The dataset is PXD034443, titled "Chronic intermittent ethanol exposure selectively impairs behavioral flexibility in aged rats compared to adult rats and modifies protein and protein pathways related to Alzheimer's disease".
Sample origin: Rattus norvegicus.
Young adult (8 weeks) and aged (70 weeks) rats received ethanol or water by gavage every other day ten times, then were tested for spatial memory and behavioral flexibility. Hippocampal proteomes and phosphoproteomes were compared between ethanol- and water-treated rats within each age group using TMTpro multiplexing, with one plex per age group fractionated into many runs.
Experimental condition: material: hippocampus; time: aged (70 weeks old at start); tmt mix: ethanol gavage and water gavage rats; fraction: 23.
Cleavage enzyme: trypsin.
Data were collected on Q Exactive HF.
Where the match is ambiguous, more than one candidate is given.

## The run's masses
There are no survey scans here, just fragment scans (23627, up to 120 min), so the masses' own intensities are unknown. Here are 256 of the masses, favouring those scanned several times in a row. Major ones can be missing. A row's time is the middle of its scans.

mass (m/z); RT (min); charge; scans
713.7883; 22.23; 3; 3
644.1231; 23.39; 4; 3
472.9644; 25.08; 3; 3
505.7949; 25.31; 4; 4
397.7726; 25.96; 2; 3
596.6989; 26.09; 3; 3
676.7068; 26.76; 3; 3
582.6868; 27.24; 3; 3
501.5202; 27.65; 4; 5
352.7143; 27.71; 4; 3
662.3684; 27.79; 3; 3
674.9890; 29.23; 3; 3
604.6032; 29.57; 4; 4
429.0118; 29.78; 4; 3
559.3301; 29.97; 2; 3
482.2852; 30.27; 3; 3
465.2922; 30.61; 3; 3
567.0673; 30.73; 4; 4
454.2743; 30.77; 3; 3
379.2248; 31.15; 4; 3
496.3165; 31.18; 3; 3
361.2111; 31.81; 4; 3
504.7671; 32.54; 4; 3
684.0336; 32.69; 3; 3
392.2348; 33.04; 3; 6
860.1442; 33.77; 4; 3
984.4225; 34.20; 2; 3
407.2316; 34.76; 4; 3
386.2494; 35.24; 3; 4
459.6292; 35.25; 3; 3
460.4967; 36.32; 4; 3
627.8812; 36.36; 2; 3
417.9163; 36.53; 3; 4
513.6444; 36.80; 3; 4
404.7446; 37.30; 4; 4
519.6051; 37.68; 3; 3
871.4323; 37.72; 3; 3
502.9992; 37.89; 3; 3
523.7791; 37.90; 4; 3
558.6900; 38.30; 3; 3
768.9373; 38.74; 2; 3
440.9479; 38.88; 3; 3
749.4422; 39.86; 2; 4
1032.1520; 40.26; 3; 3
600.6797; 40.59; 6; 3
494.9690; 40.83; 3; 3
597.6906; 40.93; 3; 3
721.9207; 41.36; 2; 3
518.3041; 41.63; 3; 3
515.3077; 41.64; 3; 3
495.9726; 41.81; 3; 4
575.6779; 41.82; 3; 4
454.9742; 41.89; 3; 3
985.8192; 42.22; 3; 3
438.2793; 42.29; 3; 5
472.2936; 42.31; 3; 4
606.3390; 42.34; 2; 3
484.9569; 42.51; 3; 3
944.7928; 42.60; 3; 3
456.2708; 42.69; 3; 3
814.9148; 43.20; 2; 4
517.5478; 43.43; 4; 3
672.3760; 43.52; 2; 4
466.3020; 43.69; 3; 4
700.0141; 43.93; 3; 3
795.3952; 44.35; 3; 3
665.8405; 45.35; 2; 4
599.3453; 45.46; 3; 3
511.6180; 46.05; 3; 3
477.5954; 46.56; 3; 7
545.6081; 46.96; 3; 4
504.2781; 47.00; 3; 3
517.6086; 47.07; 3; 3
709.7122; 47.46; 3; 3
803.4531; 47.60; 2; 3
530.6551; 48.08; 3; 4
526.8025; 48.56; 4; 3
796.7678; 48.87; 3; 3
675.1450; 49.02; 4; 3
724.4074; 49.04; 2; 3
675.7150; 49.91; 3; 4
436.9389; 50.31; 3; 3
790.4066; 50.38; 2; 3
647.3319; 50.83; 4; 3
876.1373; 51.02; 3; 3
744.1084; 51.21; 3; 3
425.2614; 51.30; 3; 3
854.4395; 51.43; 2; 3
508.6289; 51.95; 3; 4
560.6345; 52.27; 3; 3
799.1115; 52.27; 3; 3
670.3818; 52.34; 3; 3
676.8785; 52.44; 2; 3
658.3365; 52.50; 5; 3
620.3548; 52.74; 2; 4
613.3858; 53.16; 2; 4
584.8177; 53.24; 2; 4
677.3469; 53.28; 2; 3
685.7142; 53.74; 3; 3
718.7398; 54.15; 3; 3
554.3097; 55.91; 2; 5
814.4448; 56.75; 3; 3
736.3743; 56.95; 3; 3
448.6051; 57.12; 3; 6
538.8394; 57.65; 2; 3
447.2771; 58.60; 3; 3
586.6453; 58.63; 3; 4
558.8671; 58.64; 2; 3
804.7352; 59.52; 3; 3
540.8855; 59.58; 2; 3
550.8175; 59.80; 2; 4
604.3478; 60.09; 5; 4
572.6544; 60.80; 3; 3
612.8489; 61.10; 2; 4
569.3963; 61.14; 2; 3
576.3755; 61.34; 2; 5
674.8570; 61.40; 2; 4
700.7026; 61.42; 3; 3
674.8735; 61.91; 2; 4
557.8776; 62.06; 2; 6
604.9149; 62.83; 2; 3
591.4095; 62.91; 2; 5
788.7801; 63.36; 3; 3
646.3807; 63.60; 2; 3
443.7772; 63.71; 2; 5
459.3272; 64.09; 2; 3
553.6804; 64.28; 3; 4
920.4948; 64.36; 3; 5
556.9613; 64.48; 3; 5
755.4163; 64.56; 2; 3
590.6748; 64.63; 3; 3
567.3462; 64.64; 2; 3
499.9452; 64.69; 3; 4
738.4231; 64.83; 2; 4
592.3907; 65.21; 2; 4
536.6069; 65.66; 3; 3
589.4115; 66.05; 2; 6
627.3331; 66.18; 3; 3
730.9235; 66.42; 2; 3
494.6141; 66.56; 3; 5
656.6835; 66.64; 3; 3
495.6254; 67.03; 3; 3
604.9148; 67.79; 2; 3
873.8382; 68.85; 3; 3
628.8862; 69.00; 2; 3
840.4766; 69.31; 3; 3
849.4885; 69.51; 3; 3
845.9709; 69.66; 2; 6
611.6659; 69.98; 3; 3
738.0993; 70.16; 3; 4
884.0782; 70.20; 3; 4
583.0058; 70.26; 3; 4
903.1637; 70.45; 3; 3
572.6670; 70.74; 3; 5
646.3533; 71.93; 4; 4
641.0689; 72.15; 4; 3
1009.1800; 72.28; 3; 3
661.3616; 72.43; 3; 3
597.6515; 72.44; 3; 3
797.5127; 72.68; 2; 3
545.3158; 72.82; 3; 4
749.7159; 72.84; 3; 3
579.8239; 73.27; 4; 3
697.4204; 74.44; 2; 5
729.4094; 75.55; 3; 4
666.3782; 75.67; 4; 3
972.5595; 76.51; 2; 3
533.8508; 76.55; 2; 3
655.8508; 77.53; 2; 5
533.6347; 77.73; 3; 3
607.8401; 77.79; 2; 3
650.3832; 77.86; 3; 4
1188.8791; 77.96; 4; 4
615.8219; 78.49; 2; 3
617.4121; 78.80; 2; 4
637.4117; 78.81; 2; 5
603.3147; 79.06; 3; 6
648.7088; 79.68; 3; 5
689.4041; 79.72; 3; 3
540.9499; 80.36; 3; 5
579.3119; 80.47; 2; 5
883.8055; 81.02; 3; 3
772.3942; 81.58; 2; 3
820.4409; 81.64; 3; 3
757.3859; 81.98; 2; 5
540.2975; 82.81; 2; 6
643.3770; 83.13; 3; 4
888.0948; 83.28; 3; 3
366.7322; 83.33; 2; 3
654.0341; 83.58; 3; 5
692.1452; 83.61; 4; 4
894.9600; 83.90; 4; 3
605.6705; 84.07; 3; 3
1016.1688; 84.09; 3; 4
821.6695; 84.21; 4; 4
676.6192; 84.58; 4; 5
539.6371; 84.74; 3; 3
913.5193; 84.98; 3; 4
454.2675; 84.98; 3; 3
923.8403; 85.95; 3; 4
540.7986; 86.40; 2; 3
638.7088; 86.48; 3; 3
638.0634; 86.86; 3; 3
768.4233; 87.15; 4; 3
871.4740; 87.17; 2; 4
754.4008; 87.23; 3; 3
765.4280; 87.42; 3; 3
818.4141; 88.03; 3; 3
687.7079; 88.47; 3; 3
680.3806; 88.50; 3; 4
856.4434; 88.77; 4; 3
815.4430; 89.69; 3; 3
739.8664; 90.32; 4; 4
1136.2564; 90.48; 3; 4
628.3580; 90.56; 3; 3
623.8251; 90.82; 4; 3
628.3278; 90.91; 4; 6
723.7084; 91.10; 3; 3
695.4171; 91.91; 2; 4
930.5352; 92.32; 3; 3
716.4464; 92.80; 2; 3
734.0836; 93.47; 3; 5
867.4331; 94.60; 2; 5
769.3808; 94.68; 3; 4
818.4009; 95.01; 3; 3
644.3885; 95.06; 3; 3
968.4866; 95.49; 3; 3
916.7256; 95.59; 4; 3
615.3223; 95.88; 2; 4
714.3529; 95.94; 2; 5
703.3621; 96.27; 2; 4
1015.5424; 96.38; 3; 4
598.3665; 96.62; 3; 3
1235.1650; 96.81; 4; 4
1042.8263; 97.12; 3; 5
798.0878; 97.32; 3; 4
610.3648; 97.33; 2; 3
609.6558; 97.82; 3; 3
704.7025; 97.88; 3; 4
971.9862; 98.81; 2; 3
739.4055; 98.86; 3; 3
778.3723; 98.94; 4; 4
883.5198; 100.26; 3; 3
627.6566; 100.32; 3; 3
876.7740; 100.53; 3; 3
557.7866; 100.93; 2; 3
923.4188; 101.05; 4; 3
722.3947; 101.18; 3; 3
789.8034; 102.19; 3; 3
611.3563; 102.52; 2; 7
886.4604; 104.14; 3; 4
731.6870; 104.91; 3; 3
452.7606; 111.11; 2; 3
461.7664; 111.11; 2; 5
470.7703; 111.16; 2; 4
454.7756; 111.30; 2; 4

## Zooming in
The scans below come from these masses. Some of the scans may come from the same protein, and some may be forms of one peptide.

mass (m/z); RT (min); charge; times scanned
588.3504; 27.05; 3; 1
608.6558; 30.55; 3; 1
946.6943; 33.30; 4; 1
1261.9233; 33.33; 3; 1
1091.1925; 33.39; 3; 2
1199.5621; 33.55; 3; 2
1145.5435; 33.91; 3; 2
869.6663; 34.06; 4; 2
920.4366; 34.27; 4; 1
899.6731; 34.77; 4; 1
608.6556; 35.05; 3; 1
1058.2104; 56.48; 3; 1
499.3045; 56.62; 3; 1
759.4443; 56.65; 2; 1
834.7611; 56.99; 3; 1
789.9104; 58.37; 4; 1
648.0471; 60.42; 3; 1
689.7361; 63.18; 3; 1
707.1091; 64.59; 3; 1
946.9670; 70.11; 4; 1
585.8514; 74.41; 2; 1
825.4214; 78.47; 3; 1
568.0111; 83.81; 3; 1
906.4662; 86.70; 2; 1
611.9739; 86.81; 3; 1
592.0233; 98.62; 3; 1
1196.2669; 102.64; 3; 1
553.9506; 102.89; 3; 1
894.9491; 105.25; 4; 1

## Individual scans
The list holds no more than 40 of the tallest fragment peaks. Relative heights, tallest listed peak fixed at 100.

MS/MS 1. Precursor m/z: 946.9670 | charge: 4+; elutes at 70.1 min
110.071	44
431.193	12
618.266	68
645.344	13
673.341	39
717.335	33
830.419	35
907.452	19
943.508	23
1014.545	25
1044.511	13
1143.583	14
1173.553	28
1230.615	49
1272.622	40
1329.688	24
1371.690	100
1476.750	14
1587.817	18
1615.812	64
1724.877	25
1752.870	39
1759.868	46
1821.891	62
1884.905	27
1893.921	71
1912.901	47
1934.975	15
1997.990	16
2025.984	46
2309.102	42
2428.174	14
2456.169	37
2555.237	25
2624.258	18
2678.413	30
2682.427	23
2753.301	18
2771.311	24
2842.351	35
Fragment matches: 618.266: y5, 717.335: y6 +V, 830.419: y7 +L, 943.508: y8 +L, 1014.545: y9 +A, 1143.583: y10 +E, 1230.615: y11 +S, 1329.688: y12 +V, 1476.750: y13 +F, 1759.868: y16 +PGE, 673.341: b3 +[TMTpro]-C[Carbamidomethyl]AH, 907.452: b5 +PH, 1044.511: b6 +H, 1173.553: b7 +E, 1272.622: b8 +V, 1371.690: b9 +V, 1615.812: b11 +PF, 1752.870: b12 +H, 1912.901: b13 +C[Carbamidomethyl], 2025.984: b14 +L, 2309.102: b17 +PGE, 2456.169: b18 +F, 2555.237: b19 +V, 2771.311: b21 +SE, 2842.351: b22 +A, 2624.258: b20-H2O, 2753.301: b21-H2O, 645.344: a3, 1587.817: a11, 1724.877: a12, 1884.905: a13, 1997.990: a14, 2428.174: a18, 431.193: internal PGEF, 110.071: immonium H
Candidate: [TMTpro]-C[Carbamidomethyl]AHPHHEVVPFHC[Carbamidomethyl]LPGEFVSEALLVPEGC[Carbamidomethyl]R
Reliability: 0.99

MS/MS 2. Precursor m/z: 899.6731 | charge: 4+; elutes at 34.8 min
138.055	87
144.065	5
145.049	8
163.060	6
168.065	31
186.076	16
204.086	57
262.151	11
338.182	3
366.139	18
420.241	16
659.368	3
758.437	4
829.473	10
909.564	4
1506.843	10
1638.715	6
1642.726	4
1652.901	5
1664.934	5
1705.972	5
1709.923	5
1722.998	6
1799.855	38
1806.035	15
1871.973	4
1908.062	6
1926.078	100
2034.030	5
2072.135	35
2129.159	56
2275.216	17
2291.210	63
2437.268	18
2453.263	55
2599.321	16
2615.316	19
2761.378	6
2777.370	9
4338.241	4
Fragment matches: 262.151: y2 +SR, 420.241: b1 +[TMTpro]-D, 909.564: b3 +GK[TMTpro], 138.055: ox HexNAc fragment, 144.065: ox HexNAc fragment, 168.065: ox HexNAc-2H2O, 186.076: ox HexNAc-H2O, 204.086: ox HexNAc, 366.139: ox HexHexNAc, 1722.998: Y0, 1926.078: Y1, 2129.159: Y2, 2291.210: Y3, 2453.263: Y4, 2615.316: Y5
Candidate: [TMTpro]-DGK[TMTpro]PLLNDSR with an N-glycan of about 1873 Da, composition not settled
Reliability: 0.90

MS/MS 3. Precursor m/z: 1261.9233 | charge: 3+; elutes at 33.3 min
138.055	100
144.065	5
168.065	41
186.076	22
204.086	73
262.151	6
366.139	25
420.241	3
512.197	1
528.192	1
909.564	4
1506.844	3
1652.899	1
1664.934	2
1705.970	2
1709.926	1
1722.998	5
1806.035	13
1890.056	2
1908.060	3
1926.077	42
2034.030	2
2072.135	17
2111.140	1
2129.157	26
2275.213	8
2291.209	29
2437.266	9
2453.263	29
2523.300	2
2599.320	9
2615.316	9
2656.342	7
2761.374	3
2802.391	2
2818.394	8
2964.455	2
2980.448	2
Fragment matches: 262.151: y2 +SR, 420.241: b1 +[TMTpro]-D, 909.564: b3 +GK[TMTpro], 138.055: ox HexNAc fragment, 144.065: ox HexNAc fragment, 168.065: ox HexNAc-2H2O, 186.076: ox HexNAc-H2O, 204.086: ox HexNAc, 366.139: ox HexHexNAc, 512.197: ox HexHexNAcFuc, 528.192: ox Hex2HexNAc, 1722.998: Y0, 1926.077: Y1, 2072.135: Y1+Fuc, 2129.157: Y2, 2275.213: Y2+Fuc, 2291.209: Y3, 2453.263: Y4, 2615.316: Y5
Candidate: [TMTpro]-DGK[TMTpro]PLLNDSR carrying about 2061 Da of N-glycan of unsettled composition
Reliability: 0.90

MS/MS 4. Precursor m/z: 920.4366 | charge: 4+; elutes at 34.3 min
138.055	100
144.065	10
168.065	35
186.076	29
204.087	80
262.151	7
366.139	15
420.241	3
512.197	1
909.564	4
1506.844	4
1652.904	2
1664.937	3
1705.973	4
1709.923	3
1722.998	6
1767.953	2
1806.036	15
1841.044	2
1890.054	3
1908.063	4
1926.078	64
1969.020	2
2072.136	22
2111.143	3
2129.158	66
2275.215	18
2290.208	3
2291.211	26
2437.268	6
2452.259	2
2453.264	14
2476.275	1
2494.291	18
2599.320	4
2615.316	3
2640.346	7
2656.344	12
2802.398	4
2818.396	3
Fragment matches: 262.151: y2 +SR, 420.241: b1 +[TMTpro]-D, 909.564: b3 +GK[TMTpro], 138.055: ox HexNAc fragment, 144.065: ox HexNAc fragment, 168.065: ox HexNAc-2H2O, 186.076: ox HexNAc-H2O, 204.087: ox HexNAc, 366.139: ox HexHexNAc, 512.197: ox HexHexNAcFuc, 1722.998: Y0, 1926.078: Y1, 2072.136: Y1+Fuc, 2129.158: Y2, 2275.215: Y2+Fuc, 2291.211: Y3, 2453.264: Y4, 2615.316: Y5
Candidate: [TMTpro]-DGK[TMTpro]PLLNDSR plus an N-glycan near 1956 Da; its composition is open
Reliability: 0.90

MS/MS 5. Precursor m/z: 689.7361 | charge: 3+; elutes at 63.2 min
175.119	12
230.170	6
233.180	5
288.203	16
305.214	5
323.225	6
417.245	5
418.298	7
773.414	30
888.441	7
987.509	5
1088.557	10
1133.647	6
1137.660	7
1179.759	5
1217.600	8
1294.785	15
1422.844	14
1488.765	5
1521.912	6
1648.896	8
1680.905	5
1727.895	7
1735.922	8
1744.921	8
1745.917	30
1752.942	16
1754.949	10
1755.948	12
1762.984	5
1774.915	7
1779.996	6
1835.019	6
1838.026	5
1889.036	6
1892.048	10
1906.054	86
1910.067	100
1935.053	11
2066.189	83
Fragment matches: 175.119: y1 +R, 288.203: y2 +L, 417.245: y3 +E, 773.414: y6 +QVE, 888.441: y7 +D, 987.509: y8 +V, 1088.557: y9 +T, 1217.600: y10 +E, 418.298: b1 +[TMTpro]-I, 1179.759: b5, 1294.785: b6 +D, 1422.844: b7 +Q, 1521.912: b8 +V, 1779.996: b10 +EE, 1762.984: b10-NH3, 305.214: cleaved tag
Candidate: [TMTpro]-IK[TMTpro]ETVDQVEELR
Reliability: 0.99

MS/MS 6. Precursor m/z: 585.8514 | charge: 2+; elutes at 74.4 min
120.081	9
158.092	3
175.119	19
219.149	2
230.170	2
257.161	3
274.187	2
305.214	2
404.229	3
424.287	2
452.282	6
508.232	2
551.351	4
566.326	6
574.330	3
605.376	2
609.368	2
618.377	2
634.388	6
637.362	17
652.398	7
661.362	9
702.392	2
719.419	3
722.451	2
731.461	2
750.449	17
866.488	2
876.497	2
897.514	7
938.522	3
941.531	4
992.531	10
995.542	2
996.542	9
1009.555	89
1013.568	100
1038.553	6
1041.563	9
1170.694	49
Fragment matches: 175.119: y1 +R, 274.187: y2 +V, 605.376: y5 +ALF, 719.419: y6 +N, 452.282: b1 +[TMTpro]-F, 566.326: b2 +N, 637.362: b3 +A, 750.449: b4 +L, 897.514: b5 +F, 158.092: y1-NH3, 257.161: y2-NH3, 404.229: y3-NH3, 702.392: y6-NH3, 424.287: a1, 609.368: a3, 722.451: a4, 1170.694: prec, 120.081: immonium F, 305.214: cleaved tag
Candidate: [TMTpro]-FNALFVR
Reliability: 0.99

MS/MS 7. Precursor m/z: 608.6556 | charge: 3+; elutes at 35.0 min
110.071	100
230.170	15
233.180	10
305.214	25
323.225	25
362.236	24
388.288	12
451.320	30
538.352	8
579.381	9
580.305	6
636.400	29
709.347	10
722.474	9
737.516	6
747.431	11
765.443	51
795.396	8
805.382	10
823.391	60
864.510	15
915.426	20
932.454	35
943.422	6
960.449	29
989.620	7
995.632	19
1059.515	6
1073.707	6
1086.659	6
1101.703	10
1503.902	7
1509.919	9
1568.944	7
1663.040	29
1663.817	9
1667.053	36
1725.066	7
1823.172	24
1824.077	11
Fragment matches: 451.320: y1 +K[TMTpro], 579.381: y2 +Q, 636.400: y3 +G, 765.443: y4 +E, 864.510: y5 +V, 362.236: b1 +[TMTpro]-G, 580.305: b2 +W[Dioxidation], 709.347: b3 +E, 823.391: b4 +N, 960.449: b5 +H, 1059.515: b6 +V, 747.431: y4-H2O, 805.382: b4-H2O, 943.422: b5-NH3, 795.396: a4, 932.454: a5, 110.071: immonium H, 305.214: cleaved tag
Candidate: [TMTpro]-GW[Dioxidation]ENHVEGQK[TMTpro]
Reliability: 0.90

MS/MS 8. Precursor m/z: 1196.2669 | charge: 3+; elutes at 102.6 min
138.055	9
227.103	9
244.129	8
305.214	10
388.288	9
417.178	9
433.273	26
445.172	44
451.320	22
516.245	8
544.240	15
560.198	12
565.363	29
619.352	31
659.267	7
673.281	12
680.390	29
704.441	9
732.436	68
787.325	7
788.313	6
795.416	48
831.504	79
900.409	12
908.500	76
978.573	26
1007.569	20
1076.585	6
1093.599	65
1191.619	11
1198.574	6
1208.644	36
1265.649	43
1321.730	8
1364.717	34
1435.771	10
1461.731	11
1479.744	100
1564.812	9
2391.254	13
Fragment matches: 451.320: y1 +K[TMTpro], 565.363: y2 +N, 680.390: y3 +D, 795.416: y4 +D, 908.500: y5 +L, 1007.569: y6 +V, 1208.644: y8 +NS, 1321.730: y9 +L, 1435.771: y10 +N, 1564.812: y11 +E, 433.273: b1 +[TMTpro]-Q, 619.352: b2 +W, 732.436: b3 +I, 831.504: b4 +V, 978.573: b5 +F, 1093.599: b6 +D, 1265.649: b8 +GD, 1364.717: b9 +V, 1479.744: b10 +D, 1191.619: y8-NH3, 1461.731: b10-H2O, 704.441: a3, 227.103: internal PE, 445.172: internal PEW[Dioxidation], 544.240: internal PEW[Dioxidation]V, 560.198: internal DPEW[Dioxidation], 673.281: internal PEW[Dioxidation]VE, 787.325: internal PEW[Dioxidation]VEN, 305.214: cleaved tag
Candidate: [TMTpro]-QWIVFDGDVDPEW[Dioxidation]VENLNSVLDDNK[TMTpro]
Reliability: 0.85

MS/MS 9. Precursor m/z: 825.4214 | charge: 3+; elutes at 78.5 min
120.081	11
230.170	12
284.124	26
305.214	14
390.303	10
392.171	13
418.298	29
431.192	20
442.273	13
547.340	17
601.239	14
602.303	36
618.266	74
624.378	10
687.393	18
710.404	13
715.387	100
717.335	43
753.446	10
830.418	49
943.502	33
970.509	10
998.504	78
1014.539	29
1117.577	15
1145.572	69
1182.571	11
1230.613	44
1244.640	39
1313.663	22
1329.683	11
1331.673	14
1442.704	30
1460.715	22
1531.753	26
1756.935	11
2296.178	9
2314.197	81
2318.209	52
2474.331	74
Compared with scan 1, this peptide measures about 1310.60 Da lighter. Shared peaks include scan 1's y5, y6, y7, y8, y9, y11 and y12. Shifted by that mass: that scan's b12 to 442.273 (b1 here), b13 to 602.303 (b2 here), b14 to 715.387 (b3 here), b17 to 998.504 (b6 here), b18 to 1145.572 (b7 here).
Fragment matches: 392.171: y3 +GC[Carbamidomethyl]R, 618.266: y5 +PE, 717.335: y6 +V, 830.418: y7 +L, 943.502: y8 +L, 1014.539: y9 +A, 1230.613: y11 +SE, 1329.683: y12 +V, 442.273: b1 +[TMTpro]-H, 602.303: b2 +C[Carbamidomethyl], 715.387: b3 +L, 998.504: b6 +PGE, 1145.572: b7 +F, 1244.640: b8 +V, 1331.673: b9 +S, 1460.715: b10 +E, 1531.753: b11 +A, 601.239: y5-NH3, 1313.663: b9-H2O, 1442.704: b10-H2O, 687.393: a3, 970.509: a6, 1117.577: a7, 284.124: internal PGE, 431.192: internal PGEF, 120.081: immonium F, 305.214: cleaved tag
Candidate: [TMTpro]-HC[Carbamidomethyl]LPGEFVSEALLVPEGC[Carbamidomethyl]R
Reliability: 0.99

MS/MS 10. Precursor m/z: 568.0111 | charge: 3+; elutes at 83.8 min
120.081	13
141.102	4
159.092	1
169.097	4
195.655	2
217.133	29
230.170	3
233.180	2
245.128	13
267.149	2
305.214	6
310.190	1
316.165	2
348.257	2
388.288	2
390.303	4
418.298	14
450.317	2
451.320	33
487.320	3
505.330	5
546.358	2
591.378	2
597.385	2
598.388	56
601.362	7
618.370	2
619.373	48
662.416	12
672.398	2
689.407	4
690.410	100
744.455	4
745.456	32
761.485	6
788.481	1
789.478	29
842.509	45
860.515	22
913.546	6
Fragment matches: 451.320: y1 +K[TMTpro], 598.388: y2 +F, 745.456: y3 +F, 842.509: y4 +P, 913.546: y5 +A, 418.298: b1 +[TMTpro]-I, 505.330: b2 +S, 619.373: b3 +N, 690.410: b4 +A, 789.478: b5 +V, 860.515: b6 +A, 487.320: b2-H2O, 601.362: b3-H2O, 672.398: b4-H2O, 390.303: a1, 591.378: a3, 662.416: a4, 761.485: a5, 141.102: internal AP-CO, 169.097: internal AP, 217.133: internal PF-CO, 245.128: internal PF, 316.165: internal APF, 120.081: immonium F, 305.214: cleaved tag
Candidate: [TMTpro]-ISNAVAPFFK[TMTpro]
Reliability: 0.99

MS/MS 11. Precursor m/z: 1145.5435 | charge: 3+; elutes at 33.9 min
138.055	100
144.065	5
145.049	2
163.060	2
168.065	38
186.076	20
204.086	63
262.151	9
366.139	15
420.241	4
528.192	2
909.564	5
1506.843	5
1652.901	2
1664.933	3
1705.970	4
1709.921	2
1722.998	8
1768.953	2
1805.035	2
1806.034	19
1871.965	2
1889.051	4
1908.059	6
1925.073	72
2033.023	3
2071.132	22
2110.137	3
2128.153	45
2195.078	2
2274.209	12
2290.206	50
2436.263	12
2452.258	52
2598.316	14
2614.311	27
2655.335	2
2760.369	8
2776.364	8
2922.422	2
Fragment matches: none
Candidate: unassigned

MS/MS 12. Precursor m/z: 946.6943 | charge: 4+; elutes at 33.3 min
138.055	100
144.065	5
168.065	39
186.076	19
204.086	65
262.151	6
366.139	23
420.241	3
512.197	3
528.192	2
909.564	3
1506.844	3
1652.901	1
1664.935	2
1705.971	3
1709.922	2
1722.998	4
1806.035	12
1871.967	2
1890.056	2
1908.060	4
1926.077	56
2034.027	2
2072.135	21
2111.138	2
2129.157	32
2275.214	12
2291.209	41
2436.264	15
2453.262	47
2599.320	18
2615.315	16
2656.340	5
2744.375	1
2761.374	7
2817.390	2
Fragment matches: 262.151: y2 +SR, 420.241: b1 +[TMTpro]-D, 909.564: b3 +GK[TMTpro], 138.055: ox HexNAc fragment, 144.065: ox HexNAc fragment, 168.065: ox HexNAc-2H2O, 186.076: ox HexNAc-H2O, 204.086: ox HexNAc, 366.139: ox HexHexNAc, 512.197: ox HexHexNAcFuc, 528.192: ox Hex2HexNAc, 1722.998: Y0, 1926.077: Y1, 2072.135: Y1+Fuc, 2129.157: Y2, 2275.214: Y2+Fuc, 2291.209: Y3, 2453.262: Y4, 2615.315: Y5
Candidate: [TMTpro]-DGK[TMTpro]PLLNDSR, glycosylated (about 2061 Da of glycan, composition uncertain)
Reliability: 0.90

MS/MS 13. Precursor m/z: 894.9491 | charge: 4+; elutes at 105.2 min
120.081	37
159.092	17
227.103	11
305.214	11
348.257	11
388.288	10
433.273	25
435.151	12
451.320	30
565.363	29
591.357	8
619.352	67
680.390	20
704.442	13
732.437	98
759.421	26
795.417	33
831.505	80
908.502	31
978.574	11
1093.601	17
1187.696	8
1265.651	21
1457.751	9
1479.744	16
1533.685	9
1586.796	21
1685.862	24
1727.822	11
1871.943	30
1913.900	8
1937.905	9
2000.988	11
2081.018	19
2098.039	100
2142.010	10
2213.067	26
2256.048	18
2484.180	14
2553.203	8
Against scan 8, this peptide measures about 10.01 Da lighter. The peaks in common include scan 8's b6, b8, b10, y1, y2, y3, y4 and y5.
Fragment matches: 451.320: y1 +K[TMTpro], 565.363: y2 +N, 680.390: y3 +D, 795.417: y4 +D, 908.502: y5 +L, 1586.796: y11, 1685.862: y12 +V, 1871.943: y13 +W, 2000.988: y14 +E, 2098.039: y15 +P, 2213.067: y16 +D, 2484.180: y19 +GDV, 433.273: b1 +[TMTpro]-Q, 619.352: b2 +W, 732.437: b3 +I, 831.505: b4 +V, 978.574: b5 +F, 1093.601: b6 +D, 1265.651: b8 +GD, 1479.744: b10 +VD, 2142.010: b15, 2256.048: b16 +N, 2081.018: y15-NH3, 2553.203: b19-NH3, 591.357: a2, 704.442: a3, 227.103: internal PE, 435.151: internal FDGD, 120.081: immonium F, 159.092: immonium W, 305.214: cleaved tag
Candidate: [TMTpro]-QWIVFDGDVDPEWVENLNSVLDDNK[TMTpro] and a sodium ion in place of a proton (+21.982 Da), position not fixed by the fragments
Reliability: 0.90

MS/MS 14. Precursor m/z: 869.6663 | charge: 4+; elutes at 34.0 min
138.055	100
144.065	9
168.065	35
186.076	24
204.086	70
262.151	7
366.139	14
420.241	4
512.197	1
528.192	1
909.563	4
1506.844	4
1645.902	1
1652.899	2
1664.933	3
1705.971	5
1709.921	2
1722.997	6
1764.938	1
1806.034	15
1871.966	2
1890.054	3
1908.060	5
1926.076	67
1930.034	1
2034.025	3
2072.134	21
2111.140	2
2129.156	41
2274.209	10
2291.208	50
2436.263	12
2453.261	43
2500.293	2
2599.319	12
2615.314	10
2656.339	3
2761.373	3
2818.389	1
Fragment matches: 262.151: y2 +SR, 420.241: b1 +[TMTpro]-D, 909.563: b3 +GK[TMTpro], 138.055: ox HexNAc fragment, 144.065: ox HexNAc fragment, 168.065: ox HexNAc-2H2O, 186.076: ox HexNAc-H2O, 204.086: ox HexNAc, 366.139: ox HexHexNAc, 512.197: ox HexHexNAcFuc, 528.192: ox Hex2HexNAc, 1722.997: Y0, 1926.076: Y1, 2072.134: Y1+Fuc, 2129.156: Y2, 2291.208: Y3, 2453.261: Y4, 2615.314: Y5
Candidate: [TMTpro]-DGK[TMTpro]PLLNDSR with an N-glycan of about 1753 Da, composition not settled
Reliability: 0.90

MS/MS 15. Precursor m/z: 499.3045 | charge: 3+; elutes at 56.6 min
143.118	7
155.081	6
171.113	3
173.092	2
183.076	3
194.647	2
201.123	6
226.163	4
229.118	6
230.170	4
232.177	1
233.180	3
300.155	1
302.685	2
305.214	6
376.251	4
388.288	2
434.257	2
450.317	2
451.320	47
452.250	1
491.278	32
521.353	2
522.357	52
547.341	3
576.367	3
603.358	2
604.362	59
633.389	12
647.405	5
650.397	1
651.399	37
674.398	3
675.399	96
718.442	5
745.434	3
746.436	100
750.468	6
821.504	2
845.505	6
Fragment matches: 451.320: y1 +K[TMTpro], 226.163: y1 2+, 522.357: y2 +A, 651.399: y3 +E, 750.468: y4 +V, 821.504: y5 +A, 376.251: b1 +[TMTpro]-A, 491.278: b2 +D, 604.362: b3 +L, 675.399: b4 +A, 746.436: b5 +A, 845.505: b6 +V, 633.389: y3-H2O, 576.367: a3, 647.405: a4, 718.442: a5, 143.118: internal AV-CO, 171.113: internal AV, 201.123: internal DL-CO, 229.118: internal DL, 300.155: internal DLA, 305.214: cleaved tag
Candidate: [TMTpro]-ADLAAVEAK[TMTpro]
Reliability: 0.99

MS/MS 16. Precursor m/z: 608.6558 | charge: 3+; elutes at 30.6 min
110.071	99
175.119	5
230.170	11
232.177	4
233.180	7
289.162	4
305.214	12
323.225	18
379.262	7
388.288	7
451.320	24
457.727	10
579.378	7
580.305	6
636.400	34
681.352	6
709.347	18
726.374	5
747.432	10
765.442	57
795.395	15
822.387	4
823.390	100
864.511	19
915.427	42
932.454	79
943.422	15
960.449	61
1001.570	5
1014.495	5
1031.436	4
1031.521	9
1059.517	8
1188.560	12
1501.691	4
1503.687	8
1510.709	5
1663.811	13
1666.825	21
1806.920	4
Same precursor as scan 7, but 4 min earlier. Recurring here: that scan's b4, b5, b6, y1, y2, y3, y4 and y5.
Fragment matches: 451.320: y1 +K[TMTpro], 579.378: y2 +Q, 636.400: y3 +G, 765.442: y4 +E, 864.511: y5 +V, 1001.570: y6 +H, 580.305: b2 +[TMTpro]-GW[Dioxidation], 709.347: b3 +E, 823.390: b4 +N, 960.449: b5 +H, 1059.517: b6 +V, 1188.560: b7 +E, 747.432: y4-H2O, 943.422: b5-NH3, 681.352: a3, 795.395: a4, 932.454: a5, 1031.521: a6, 110.071: immonium H, 305.214: cleaved tag
Candidate: [TMTpro]-GW[Dioxidation]ENHVEGQK[TMTpro]
Reliability: 0.90

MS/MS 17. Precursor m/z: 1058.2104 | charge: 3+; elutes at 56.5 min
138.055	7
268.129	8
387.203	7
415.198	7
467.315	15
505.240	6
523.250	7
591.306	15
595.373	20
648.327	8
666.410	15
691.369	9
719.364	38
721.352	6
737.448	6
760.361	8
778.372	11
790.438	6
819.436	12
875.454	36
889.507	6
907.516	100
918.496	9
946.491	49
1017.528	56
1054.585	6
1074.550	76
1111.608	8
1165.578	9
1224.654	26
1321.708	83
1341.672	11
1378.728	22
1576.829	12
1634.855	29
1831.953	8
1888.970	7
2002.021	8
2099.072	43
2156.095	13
Fragment matches: none
Candidate: unassigned

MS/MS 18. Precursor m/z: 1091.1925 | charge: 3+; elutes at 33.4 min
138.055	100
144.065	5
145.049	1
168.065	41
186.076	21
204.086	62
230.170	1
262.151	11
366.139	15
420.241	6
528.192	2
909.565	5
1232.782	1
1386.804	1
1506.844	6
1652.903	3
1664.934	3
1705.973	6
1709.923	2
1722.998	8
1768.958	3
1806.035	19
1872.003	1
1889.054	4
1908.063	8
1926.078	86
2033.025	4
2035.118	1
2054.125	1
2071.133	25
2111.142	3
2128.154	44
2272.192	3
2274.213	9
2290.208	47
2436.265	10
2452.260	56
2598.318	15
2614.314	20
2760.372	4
Fragment matches: 262.151: y2 +SR, 420.241: b1 +[TMTpro]-D, 909.565: b3 +GK[TMTpro], 1232.782: b6 +PLL, 138.055: ox HexNAc fragment, 144.065: ox HexNAc fragment, 168.065: ox HexNAc-2H2O, 186.076: ox HexNAc-H2O, 204.086: ox HexNAc, 366.139: ox HexHexNAc, 528.192: ox Hex2HexNAc, 1722.998: Y0, 1926.078: Y1
Candidate: [TMTpro]-DGK[TMTpro]PLLNDSR with an N-glycan of about 1549 Da, composition not settled
Reliability: 0.90

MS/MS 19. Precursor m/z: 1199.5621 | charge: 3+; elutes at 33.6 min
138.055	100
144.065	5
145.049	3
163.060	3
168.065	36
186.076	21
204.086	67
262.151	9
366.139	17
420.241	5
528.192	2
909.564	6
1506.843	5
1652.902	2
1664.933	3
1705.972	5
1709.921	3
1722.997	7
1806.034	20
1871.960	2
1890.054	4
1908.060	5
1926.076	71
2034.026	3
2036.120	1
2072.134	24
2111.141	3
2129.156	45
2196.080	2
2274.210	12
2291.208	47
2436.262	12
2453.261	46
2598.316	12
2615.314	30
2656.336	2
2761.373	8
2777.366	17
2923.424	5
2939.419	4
Fragment matches: 262.151: y2 +SR, 420.241: b1 +[TMTpro]-D, 909.564: b3 +GK[TMTpro], 138.055: ox HexNAc fragment, 144.065: ox HexNAc fragment, 168.065: ox HexNAc-2H2O, 186.076: ox HexNAc-H2O, 204.086: ox HexNAc, 366.139: ox HexHexNAc, 528.192: ox Hex2HexNAc, 1722.997: Y0, 1926.076: Y1, 2072.134: Y1+Fuc, 2129.156: Y2, 2291.208: Y3, 2453.261: Y4, 2615.314: Y5
Candidate: [TMTpro]-DGK[TMTpro]PLLNDSR, glycosylated (about 1874 Da of glycan, composition uncertain)
Reliability: 0.90

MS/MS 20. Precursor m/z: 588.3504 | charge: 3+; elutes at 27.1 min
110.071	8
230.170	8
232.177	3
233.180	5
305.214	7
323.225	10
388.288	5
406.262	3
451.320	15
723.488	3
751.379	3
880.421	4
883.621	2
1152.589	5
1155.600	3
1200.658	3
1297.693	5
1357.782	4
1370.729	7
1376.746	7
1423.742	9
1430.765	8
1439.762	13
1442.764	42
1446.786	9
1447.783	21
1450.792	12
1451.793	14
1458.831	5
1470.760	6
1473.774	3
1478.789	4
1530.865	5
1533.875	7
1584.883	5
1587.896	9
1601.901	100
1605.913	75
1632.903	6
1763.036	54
Fragment matches: 451.320: y1 +K[TMTpro], 883.621: y2 +K[TMTpro], 1357.782: y6, 406.262: b1 +[TMTpro]-T, 751.379: b4 +SEE, 880.421: b5 +E, 1763.036: prec, 305.214: cleaved tag
Candidate: [TMTpro]-TSEEEK[TMTpro]K[TMTpro]
Reliability: 0.90

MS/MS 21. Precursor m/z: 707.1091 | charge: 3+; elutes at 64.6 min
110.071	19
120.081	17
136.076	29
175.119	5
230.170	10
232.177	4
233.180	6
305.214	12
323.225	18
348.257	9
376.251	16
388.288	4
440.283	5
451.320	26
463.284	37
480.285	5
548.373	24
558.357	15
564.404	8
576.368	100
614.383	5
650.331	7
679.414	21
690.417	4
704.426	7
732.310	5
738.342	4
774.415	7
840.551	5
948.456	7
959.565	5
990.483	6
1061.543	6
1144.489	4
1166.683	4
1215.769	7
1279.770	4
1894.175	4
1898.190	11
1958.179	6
Fragment matches: 451.320: y1 +K[TMTpro], 564.404: y2 +L, 840.551: y4 +YI, 1166.683: b5, 1279.770: b6 +L, 1215.769: b6-CH4SO, 136.076: immonium Y, 305.214: cleaved tag
Candidate: [TMTpro]-K[TMTpro]NPM[Oxidation]ALYILK[TMTpro]
Reliability: 0.90
Apparently also in the isolation window: [TMTpro]-EESPSNLATLC[Carbamidomethyl]YK[TMTpro], charge 3, m/z 707.38; its peaks: 614.383: y2, 650.331: b3, 774.415: y3, 948.456: b6, 1061.543: b7

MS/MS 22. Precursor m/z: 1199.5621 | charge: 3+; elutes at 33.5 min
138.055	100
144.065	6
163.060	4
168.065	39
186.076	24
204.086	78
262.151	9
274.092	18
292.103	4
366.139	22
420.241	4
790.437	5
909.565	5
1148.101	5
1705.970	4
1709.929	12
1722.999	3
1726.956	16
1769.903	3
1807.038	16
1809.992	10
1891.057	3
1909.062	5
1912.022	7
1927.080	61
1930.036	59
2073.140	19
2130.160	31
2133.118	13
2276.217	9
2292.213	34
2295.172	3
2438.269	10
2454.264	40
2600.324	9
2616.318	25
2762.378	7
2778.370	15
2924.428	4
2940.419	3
Fragment matches: none
Candidate: none found

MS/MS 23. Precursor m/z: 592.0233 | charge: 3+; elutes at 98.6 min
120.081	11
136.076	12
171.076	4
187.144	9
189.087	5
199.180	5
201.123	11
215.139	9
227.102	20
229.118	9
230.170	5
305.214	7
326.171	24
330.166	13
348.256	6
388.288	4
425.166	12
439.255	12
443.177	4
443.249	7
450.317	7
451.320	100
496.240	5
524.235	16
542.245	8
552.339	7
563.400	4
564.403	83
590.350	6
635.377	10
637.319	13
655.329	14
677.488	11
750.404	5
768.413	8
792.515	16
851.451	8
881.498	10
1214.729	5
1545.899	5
Fragment matches: 451.320: y1 +K[TMTpro], 564.403: y2 +L, 677.488: y3 +I, 792.515: y4 +D, 443.177: b4, 542.245: b5 +V, 655.329: b6 +L, 768.413: b7 +L, 425.166: b4-H2O, 524.235: b5-H2O, 637.319: b6-H2O, 750.404: b7-H2O, 851.451: b8-H2O, 189.087: a2, 187.144: internal LT-CO, 201.123: internal EV-CO, 215.139: internal LT, 227.102: internal PE, 229.118: internal EV, 326.171: internal PEV, 330.166: internal TLD, 439.255: internal PEVL, 443.249: internal LTLD, 552.339: internal PEVLL, 305.214: cleaved tag
Candidate: ESPEVLLTLDILK[TMTpro]
Reliability: 0.99

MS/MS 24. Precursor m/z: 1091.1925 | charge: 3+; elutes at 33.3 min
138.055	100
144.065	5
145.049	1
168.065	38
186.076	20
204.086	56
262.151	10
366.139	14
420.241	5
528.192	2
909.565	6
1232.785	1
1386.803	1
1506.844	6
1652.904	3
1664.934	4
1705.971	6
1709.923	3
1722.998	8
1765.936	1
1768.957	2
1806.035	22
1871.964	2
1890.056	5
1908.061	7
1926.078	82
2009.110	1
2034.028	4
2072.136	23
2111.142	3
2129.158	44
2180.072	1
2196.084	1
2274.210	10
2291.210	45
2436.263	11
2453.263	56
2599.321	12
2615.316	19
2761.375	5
Fragment matches: 262.151: y2 +SR, 420.241: b1 +[TMTpro]-D, 909.565: b3 +GK[TMTpro], 1232.785: b6 +PLL, 138.055: ox HexNAc fragment, 144.065: ox HexNAc fragment, 168.065: ox HexNAc-2H2O, 186.076: ox HexNAc-H2O, 204.086: ox HexNAc, 366.139: ox HexHexNAc, 528.192: ox Hex2HexNAc, 1722.998: Y0, 1926.078: Y1, 2129.158: Y2, 2291.210: Y3, 2453.263: Y4, 2615.316: Y5
Candidate: [TMTpro]-DGK[TMTpro]PLLNDSR carrying about 1549 Da of N-glycan of unsettled composition
Reliability: 0.90

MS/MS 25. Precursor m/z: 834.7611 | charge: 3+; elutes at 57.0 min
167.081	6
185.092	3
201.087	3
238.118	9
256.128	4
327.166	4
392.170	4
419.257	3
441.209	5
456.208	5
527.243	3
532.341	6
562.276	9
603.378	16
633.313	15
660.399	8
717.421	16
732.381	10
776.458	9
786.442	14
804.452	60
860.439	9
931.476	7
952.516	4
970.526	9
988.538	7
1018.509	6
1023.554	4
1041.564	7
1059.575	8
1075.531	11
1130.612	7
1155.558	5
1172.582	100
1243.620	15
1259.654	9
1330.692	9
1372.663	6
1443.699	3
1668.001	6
Fragment matches: 392.170: y3 +C[Carbamidomethyl]GR, 562.276: y5 +GL, 633.313: y6 +A, 732.381: y7 +V, 860.439: y8 +Q, 931.476: y9 +A, 1018.509: y10 +S, 1075.531: y11 +G, 1172.582: y12 +P, 1243.620: y13 +A, 1372.663: y14 +E, 1443.699: y15 +A, 419.257: b1 +[TMTpro]-N, 532.341: b2 +L, 603.378: b3 +A, 660.399: b4 +G, 717.421: b5 +G, 804.452: b6 +S, 988.538: b8 +PS, 1059.575: b9 +A, 1130.612: b10 +A, 1259.654: b11 +E, 1330.692: b12 +A, 1155.558: y12-NH3, 786.442: b6-H2O, 970.526: b8-H2O, 1041.564: b9-H2O, 776.458: a6, 167.081: internal SP-H2O, 185.092: internal SP, 201.087: internal AE, 238.118: internal PSA-H2O, 256.128: internal PSA, 327.166: internal PSAA, 441.209: internal PGSAQ, 456.208: internal PSAAE, 527.243: internal PSAAEA
Candidate: [TMTpro]-NLAGGSPSAAEAPGSAQVAGLC[Carbamidomethyl]GR
Reliability: 0.99

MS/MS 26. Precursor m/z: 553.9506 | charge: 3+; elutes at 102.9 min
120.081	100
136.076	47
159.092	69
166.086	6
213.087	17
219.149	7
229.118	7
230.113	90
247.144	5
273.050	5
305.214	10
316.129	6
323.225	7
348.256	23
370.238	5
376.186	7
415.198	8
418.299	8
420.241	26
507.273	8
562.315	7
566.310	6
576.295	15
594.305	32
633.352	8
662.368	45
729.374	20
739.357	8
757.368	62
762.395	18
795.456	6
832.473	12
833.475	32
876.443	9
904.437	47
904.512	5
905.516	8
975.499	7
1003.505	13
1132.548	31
Fragment matches: 166.086: y1 +F, 562.315: b2 +[TMTpro]-EQ, 633.352: b3 +A, 762.395: b4 +E, 975.499: b7 +VGG, 120.081: immonium F, 305.214: cleaved tag
Candidate: [TMTpro]-EQAEVGGMGALFF
Reliability: 0.90

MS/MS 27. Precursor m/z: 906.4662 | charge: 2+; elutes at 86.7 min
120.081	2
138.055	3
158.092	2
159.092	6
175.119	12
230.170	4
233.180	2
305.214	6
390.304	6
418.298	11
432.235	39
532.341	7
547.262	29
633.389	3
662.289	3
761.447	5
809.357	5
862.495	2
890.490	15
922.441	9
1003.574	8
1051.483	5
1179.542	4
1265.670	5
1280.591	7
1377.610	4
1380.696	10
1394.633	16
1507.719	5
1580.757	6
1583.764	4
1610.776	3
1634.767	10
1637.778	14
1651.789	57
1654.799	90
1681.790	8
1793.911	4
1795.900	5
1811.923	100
Fragment matches: 175.119: y1 +R, 432.235: y3 +WA, 547.262: y4 +D, 662.289: y5 +D, 809.357: y6 +F, 922.441: y7 +I, 1051.483: y8 +E, 1179.542: y9 +Q, 1280.591: y10 +T, 1394.633: y11 +N, 418.298: b1 +[TMTpro]-L, 532.341: b2 +N, 633.389: b3 +T, 761.447: b4 +Q, 890.490: b5 +E, 1003.574: b6 +I, 1265.670: b8 +FD, 1380.696: b9 +D, 158.092: y1-NH3, 1377.610: y11-NH3, 390.304: a1, 862.495: a5, 1811.923: prec, 120.081: immonium F, 159.092: immonium W, 305.214: cleaved tag
Candidate: [TMTpro]-LNTQEIFDDWAR
Reliability: 0.99

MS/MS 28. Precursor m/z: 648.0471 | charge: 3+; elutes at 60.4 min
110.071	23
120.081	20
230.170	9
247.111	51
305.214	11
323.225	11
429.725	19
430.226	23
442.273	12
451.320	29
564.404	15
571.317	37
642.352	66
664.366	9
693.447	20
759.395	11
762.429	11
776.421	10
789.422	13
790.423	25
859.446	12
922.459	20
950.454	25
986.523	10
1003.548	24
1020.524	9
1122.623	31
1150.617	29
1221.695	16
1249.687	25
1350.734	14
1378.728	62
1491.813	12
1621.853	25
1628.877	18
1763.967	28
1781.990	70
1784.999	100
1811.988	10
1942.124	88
Fragment matches: 451.320: y1 +K[TMTpro], 564.404: y2 +I, 693.447: y3 +E, 776.421: b4, 1003.548: b6 +IN, 1150.617: b7 +F, 1249.687: b8 +V, 1378.728: b9 +E, 1491.813: b10 +I, 759.395: b4-NH3, 986.523: b6-NH3, 1122.623: a7, 1221.695: a8, 1350.734: a9, 1942.124: prec, 120.081: immonium F, 305.214: cleaved tag
Candidate: [TMTpro]-GREEINFVEIK[TMTpro]
Reliability: 0.99

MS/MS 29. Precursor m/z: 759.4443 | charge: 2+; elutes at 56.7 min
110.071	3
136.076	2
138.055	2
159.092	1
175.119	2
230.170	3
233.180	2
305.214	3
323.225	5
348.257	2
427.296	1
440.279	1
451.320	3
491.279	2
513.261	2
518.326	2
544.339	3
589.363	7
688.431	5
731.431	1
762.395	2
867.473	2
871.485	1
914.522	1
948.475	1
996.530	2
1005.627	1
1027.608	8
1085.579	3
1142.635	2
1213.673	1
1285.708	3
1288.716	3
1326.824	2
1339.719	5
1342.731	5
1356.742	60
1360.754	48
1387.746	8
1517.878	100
Fragment matches: 451.320: y1 +K[TMTpro], 914.522: y6, 1027.608: y7 +L, 1142.635: y8 +D, 491.279: b2 +[TMTpro]-AD, 996.530: b7, 348.257: a1, 1517.878: prec, 305.214: cleaved tag
Candidate: [TMTpro]-ADLAAVEAK[TMTpro] + a sodium ion in place of a proton (+21.982 Da) (site open)
Reliability: 0.40

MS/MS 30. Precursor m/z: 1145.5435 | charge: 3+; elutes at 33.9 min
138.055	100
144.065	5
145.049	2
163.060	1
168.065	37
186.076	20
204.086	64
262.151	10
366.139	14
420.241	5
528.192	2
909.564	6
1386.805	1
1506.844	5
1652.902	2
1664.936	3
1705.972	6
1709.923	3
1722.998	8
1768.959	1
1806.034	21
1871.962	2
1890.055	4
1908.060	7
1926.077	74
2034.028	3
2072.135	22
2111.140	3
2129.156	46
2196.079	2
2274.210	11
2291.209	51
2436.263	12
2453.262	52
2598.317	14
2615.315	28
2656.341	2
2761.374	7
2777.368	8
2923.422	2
Fragment matches: 262.151: y2 +SR, 420.241: b1 +[TMTpro]-D, 909.564: b3 +GK[TMTpro], 138.055: ox HexNAc fragment, 144.065: ox HexNAc fragment, 168.065: ox HexNAc-2H2O, 186.076: ox HexNAc-H2O, 204.086: ox HexNAc, 366.139: ox HexHexNAc, 528.192: ox Hex2HexNAc, 1722.998: Y0, 1926.077: Y1, 2072.135: Y1+Fuc, 2129.156: Y2, 2291.209: Y3, 2453.262: Y4, 2615.315: Y5
Candidate: [TMTpro]-DGK[TMTpro]PLLNDSR, glycosylated (about 1712 Da of glycan, composition uncertain)
Reliability: 0.90

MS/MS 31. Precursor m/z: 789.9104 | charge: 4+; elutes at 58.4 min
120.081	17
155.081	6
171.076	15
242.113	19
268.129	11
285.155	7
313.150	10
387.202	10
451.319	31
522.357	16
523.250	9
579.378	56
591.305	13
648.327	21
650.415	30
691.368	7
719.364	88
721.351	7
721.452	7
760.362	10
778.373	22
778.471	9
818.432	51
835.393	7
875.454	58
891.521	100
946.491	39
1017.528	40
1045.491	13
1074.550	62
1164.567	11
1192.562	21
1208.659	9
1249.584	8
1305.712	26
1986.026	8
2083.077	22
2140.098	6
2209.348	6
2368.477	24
Fragment matches: 451.319: y1 +K[TMTpro], 522.357: y2 +A, 579.378: y3 +G, 650.415: y4 +A, 721.452: y5 +A, 778.471: y6 +G, 891.521: y7 +P[Oxidation], 1208.659: y10 +P[Oxidation]GF, 1305.712: y11 +P, 1986.026: y19, 2083.077: y20 +P, 2140.098: y21 +G, 591.305: b3 +[TMTpro]-GND, 648.327: b4 +G, 719.364: b5 +A, 818.432: b6 +V, 875.454: b7 +G, 946.491: b8 +A, 1017.528: b9 +A, 1074.550: b10 +G, 691.368: a5, 155.081: internal GP, 171.076: internal P[Oxidation]G, 242.113: internal P[Oxidation]GA, 268.129: internal GPP[Oxidation], 285.155: internal GAVG, 313.150: internal GPTG, 523.250: internal PP[Oxidation]GPTG, 120.081: immonium F
Candidate: [TMTpro]-GNDGAVGAAGPP[Oxidation]GPTGPTGPP[Oxidation]GFP[Oxidation]GAAGAK[TMTpro]
Reliability: 0.55

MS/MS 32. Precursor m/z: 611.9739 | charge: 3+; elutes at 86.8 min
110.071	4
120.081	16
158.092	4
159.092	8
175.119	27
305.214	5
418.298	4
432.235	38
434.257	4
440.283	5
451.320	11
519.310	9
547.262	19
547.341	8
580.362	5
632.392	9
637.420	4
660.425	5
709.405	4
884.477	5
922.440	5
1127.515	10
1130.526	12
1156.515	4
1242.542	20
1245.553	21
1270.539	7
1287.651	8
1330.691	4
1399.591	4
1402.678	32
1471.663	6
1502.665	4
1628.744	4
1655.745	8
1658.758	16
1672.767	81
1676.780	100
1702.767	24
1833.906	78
Fragment matches: 175.119: y1 +R, 432.235: y3 +WA, 547.262: y4 +D, 922.440: y7 +IFD, 418.298: b1 +[TMTpro]-L, 1287.651: b8, 1402.678: b9 +D, 158.092: y1-NH3, 1399.591: y11-NH3, 1833.906: prec, 120.081: immonium F, 159.092: immonium W, 305.214: cleaved tag
Candidate: [TMTpro]-LNTQEIFDDWAR plus a sodium ion in place of a proton (+21.982 Da), site not determined
Reliability: 0.40

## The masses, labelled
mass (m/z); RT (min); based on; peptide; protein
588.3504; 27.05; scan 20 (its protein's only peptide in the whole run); [TMTpro]-TSEEEK[TMTpro]K[TMTpro]; Rmdn1 (rests on one peptide)
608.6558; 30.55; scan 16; [TMTpro]-GW[Dioxidation]ENHVEGQK[TMTpro]; Dync1h1
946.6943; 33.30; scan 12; [TMTpro]-DGK[TMTpro]PLLNDSR, glycosylated (about 2061 Da of glycan, composition uncertain); Hepacam
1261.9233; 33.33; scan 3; [TMTpro]-DGK[TMTpro]PLLNDSR with an N-glycan of about 2061 Da, composition not settled; Hepacam
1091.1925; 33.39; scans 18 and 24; [TMTpro]-DGK[TMTpro]PLLNDSR with an N-glycan of about 1549 Da, composition not settled; Hepacam
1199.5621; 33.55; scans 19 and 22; [TMTpro]-DGK[TMTpro]PLLNDSR, glycosylated (about 1874 Da of glycan, composition uncertain); Hepacam
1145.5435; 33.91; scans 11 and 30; [TMTpro]-DGK[TMTpro]PLLNDSR with an N-glycan of about 1712 Da, composition not settled; Hepacam
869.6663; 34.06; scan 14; [TMTpro]-DGK[TMTpro]PLLNDSR with an N-glycan of about 1753 Da, composition not settled; Hepacam
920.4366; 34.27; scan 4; [TMTpro]-DGK[TMTpro]PLLNDSR with an N-glycan of about 1956 Da, composition not settled; Hepacam
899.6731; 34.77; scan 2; [TMTpro]-DGK[TMTpro]PLLNDSR, glycosylated (about 1873 Da of glycan, composition uncertain); Hepacam
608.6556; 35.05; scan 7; [TMTpro]-GW[Dioxidation]ENHVEGQK[TMTpro]; Dync1h1
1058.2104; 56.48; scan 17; unlabelled; -
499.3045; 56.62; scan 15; [TMTpro]-ADLAAVEAK[TMTpro]; Dync1h1
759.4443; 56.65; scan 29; [TMTpro]-ADLAAVEAK[TMTpro], carrying a sodium ion in place of a proton (+21.982 Da) at an undetermined site (only a guess); Dync1h1, if the peptide is right
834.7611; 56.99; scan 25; [TMTpro]-NLAGGSPSAAEAPGSAQVAGLC[Carbamidomethyl]GR; Aplp1
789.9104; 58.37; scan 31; [TMTpro]-GNDGAVGAAGPP[Oxidation]GPTGPTGPP[Oxidation]GFP[Oxidation]GAAGAK[TMTpro] (uncertain); Col1a1, if the peptide is right
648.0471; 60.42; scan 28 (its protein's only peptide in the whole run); [TMTpro]-GREEINFVEIK[TMTpro]; Prcc (rests on one peptide)
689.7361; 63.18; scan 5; [TMTpro]-IK[TMTpro]ETVDQVEELR; Dync1h1
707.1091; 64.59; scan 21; [TMTpro]-K[TMTpro]NPM[Oxidation]ALYILK[TMTpro]; Hepacam
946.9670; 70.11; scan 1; [TMTpro]-C[Carbamidomethyl]AHPHHEVVPFHC[Carbamidomethyl]LPGEFVSEALLVPEGC[Carbamidomethyl]R; Aplp1
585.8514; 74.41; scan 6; [TMTpro]-FNALFVR; Dync1h1
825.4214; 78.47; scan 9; [TMTpro]-HC[Carbamidomethyl]LPGEFVSEALLVPEGC[Carbamidomethyl]R; Aplp1
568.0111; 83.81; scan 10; [TMTpro]-ISNAVAPFFK[TMTpro]; Dync1h1
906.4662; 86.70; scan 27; [TMTpro]-LNTQEIFDDWAR; Dync1h1
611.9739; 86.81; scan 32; [TMTpro]-LNTQEIFDDWAR with a sodium ion in place of a proton (+21.982 Da); the site is not settled (only a guess); Dync1h1, if the peptide is right
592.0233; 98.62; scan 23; ESPEVLLTLDILK[TMTpro]; Dync1h1
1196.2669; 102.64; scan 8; [TMTpro]-QWIVFDGDVDPEW[Dioxidation]VENLNSVLDDNK[TMTpro]; Dync1h1
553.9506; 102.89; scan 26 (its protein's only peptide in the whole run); [TMTpro]-EQAEVGGMGALFF; Sec61, alpha subunit 2 (S. cerevisiae) (Predicted) (A6JLY0) (rests on one peptide)
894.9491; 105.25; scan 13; [TMTpro]-QWIVFDGDVDPEWVENLNSVLDDNK[TMTpro] with a sodium ion in place of a proton (+21.982 Da) (unlocalised); Dync1h1

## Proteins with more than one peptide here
- Scans 1, 9 and 25: 3 peptides of Amyloid beta precursor like protein 1 (Aplp1, A6J9X4). These scans cover residues 39-62 and 128-157 of its 654 residues.
- Scans 2, 3, 4, 12, 14, 18, 19, 21, 24 and 30: 2 peptides of Hepatic and glial cell adhesion molecule (Hepacam, A0A8I6B3X3). These scans cover residues 183-192 and 307-316 of its 418 residues.
- Scans 5, 6, 7, 8, 10, 13, 15, 16, 23 and 27: 8 peptides of Cytoplasmic dynein 1 heavy chain 1 (Dync1h1, P38650). These scans cover residues 151-160, 291-303, 586-592, 670-679, 691-702, 2297-2321, 3206-3217 and 3461-3469 of its 4644 residues. Scans 29 and 32 may belong here too.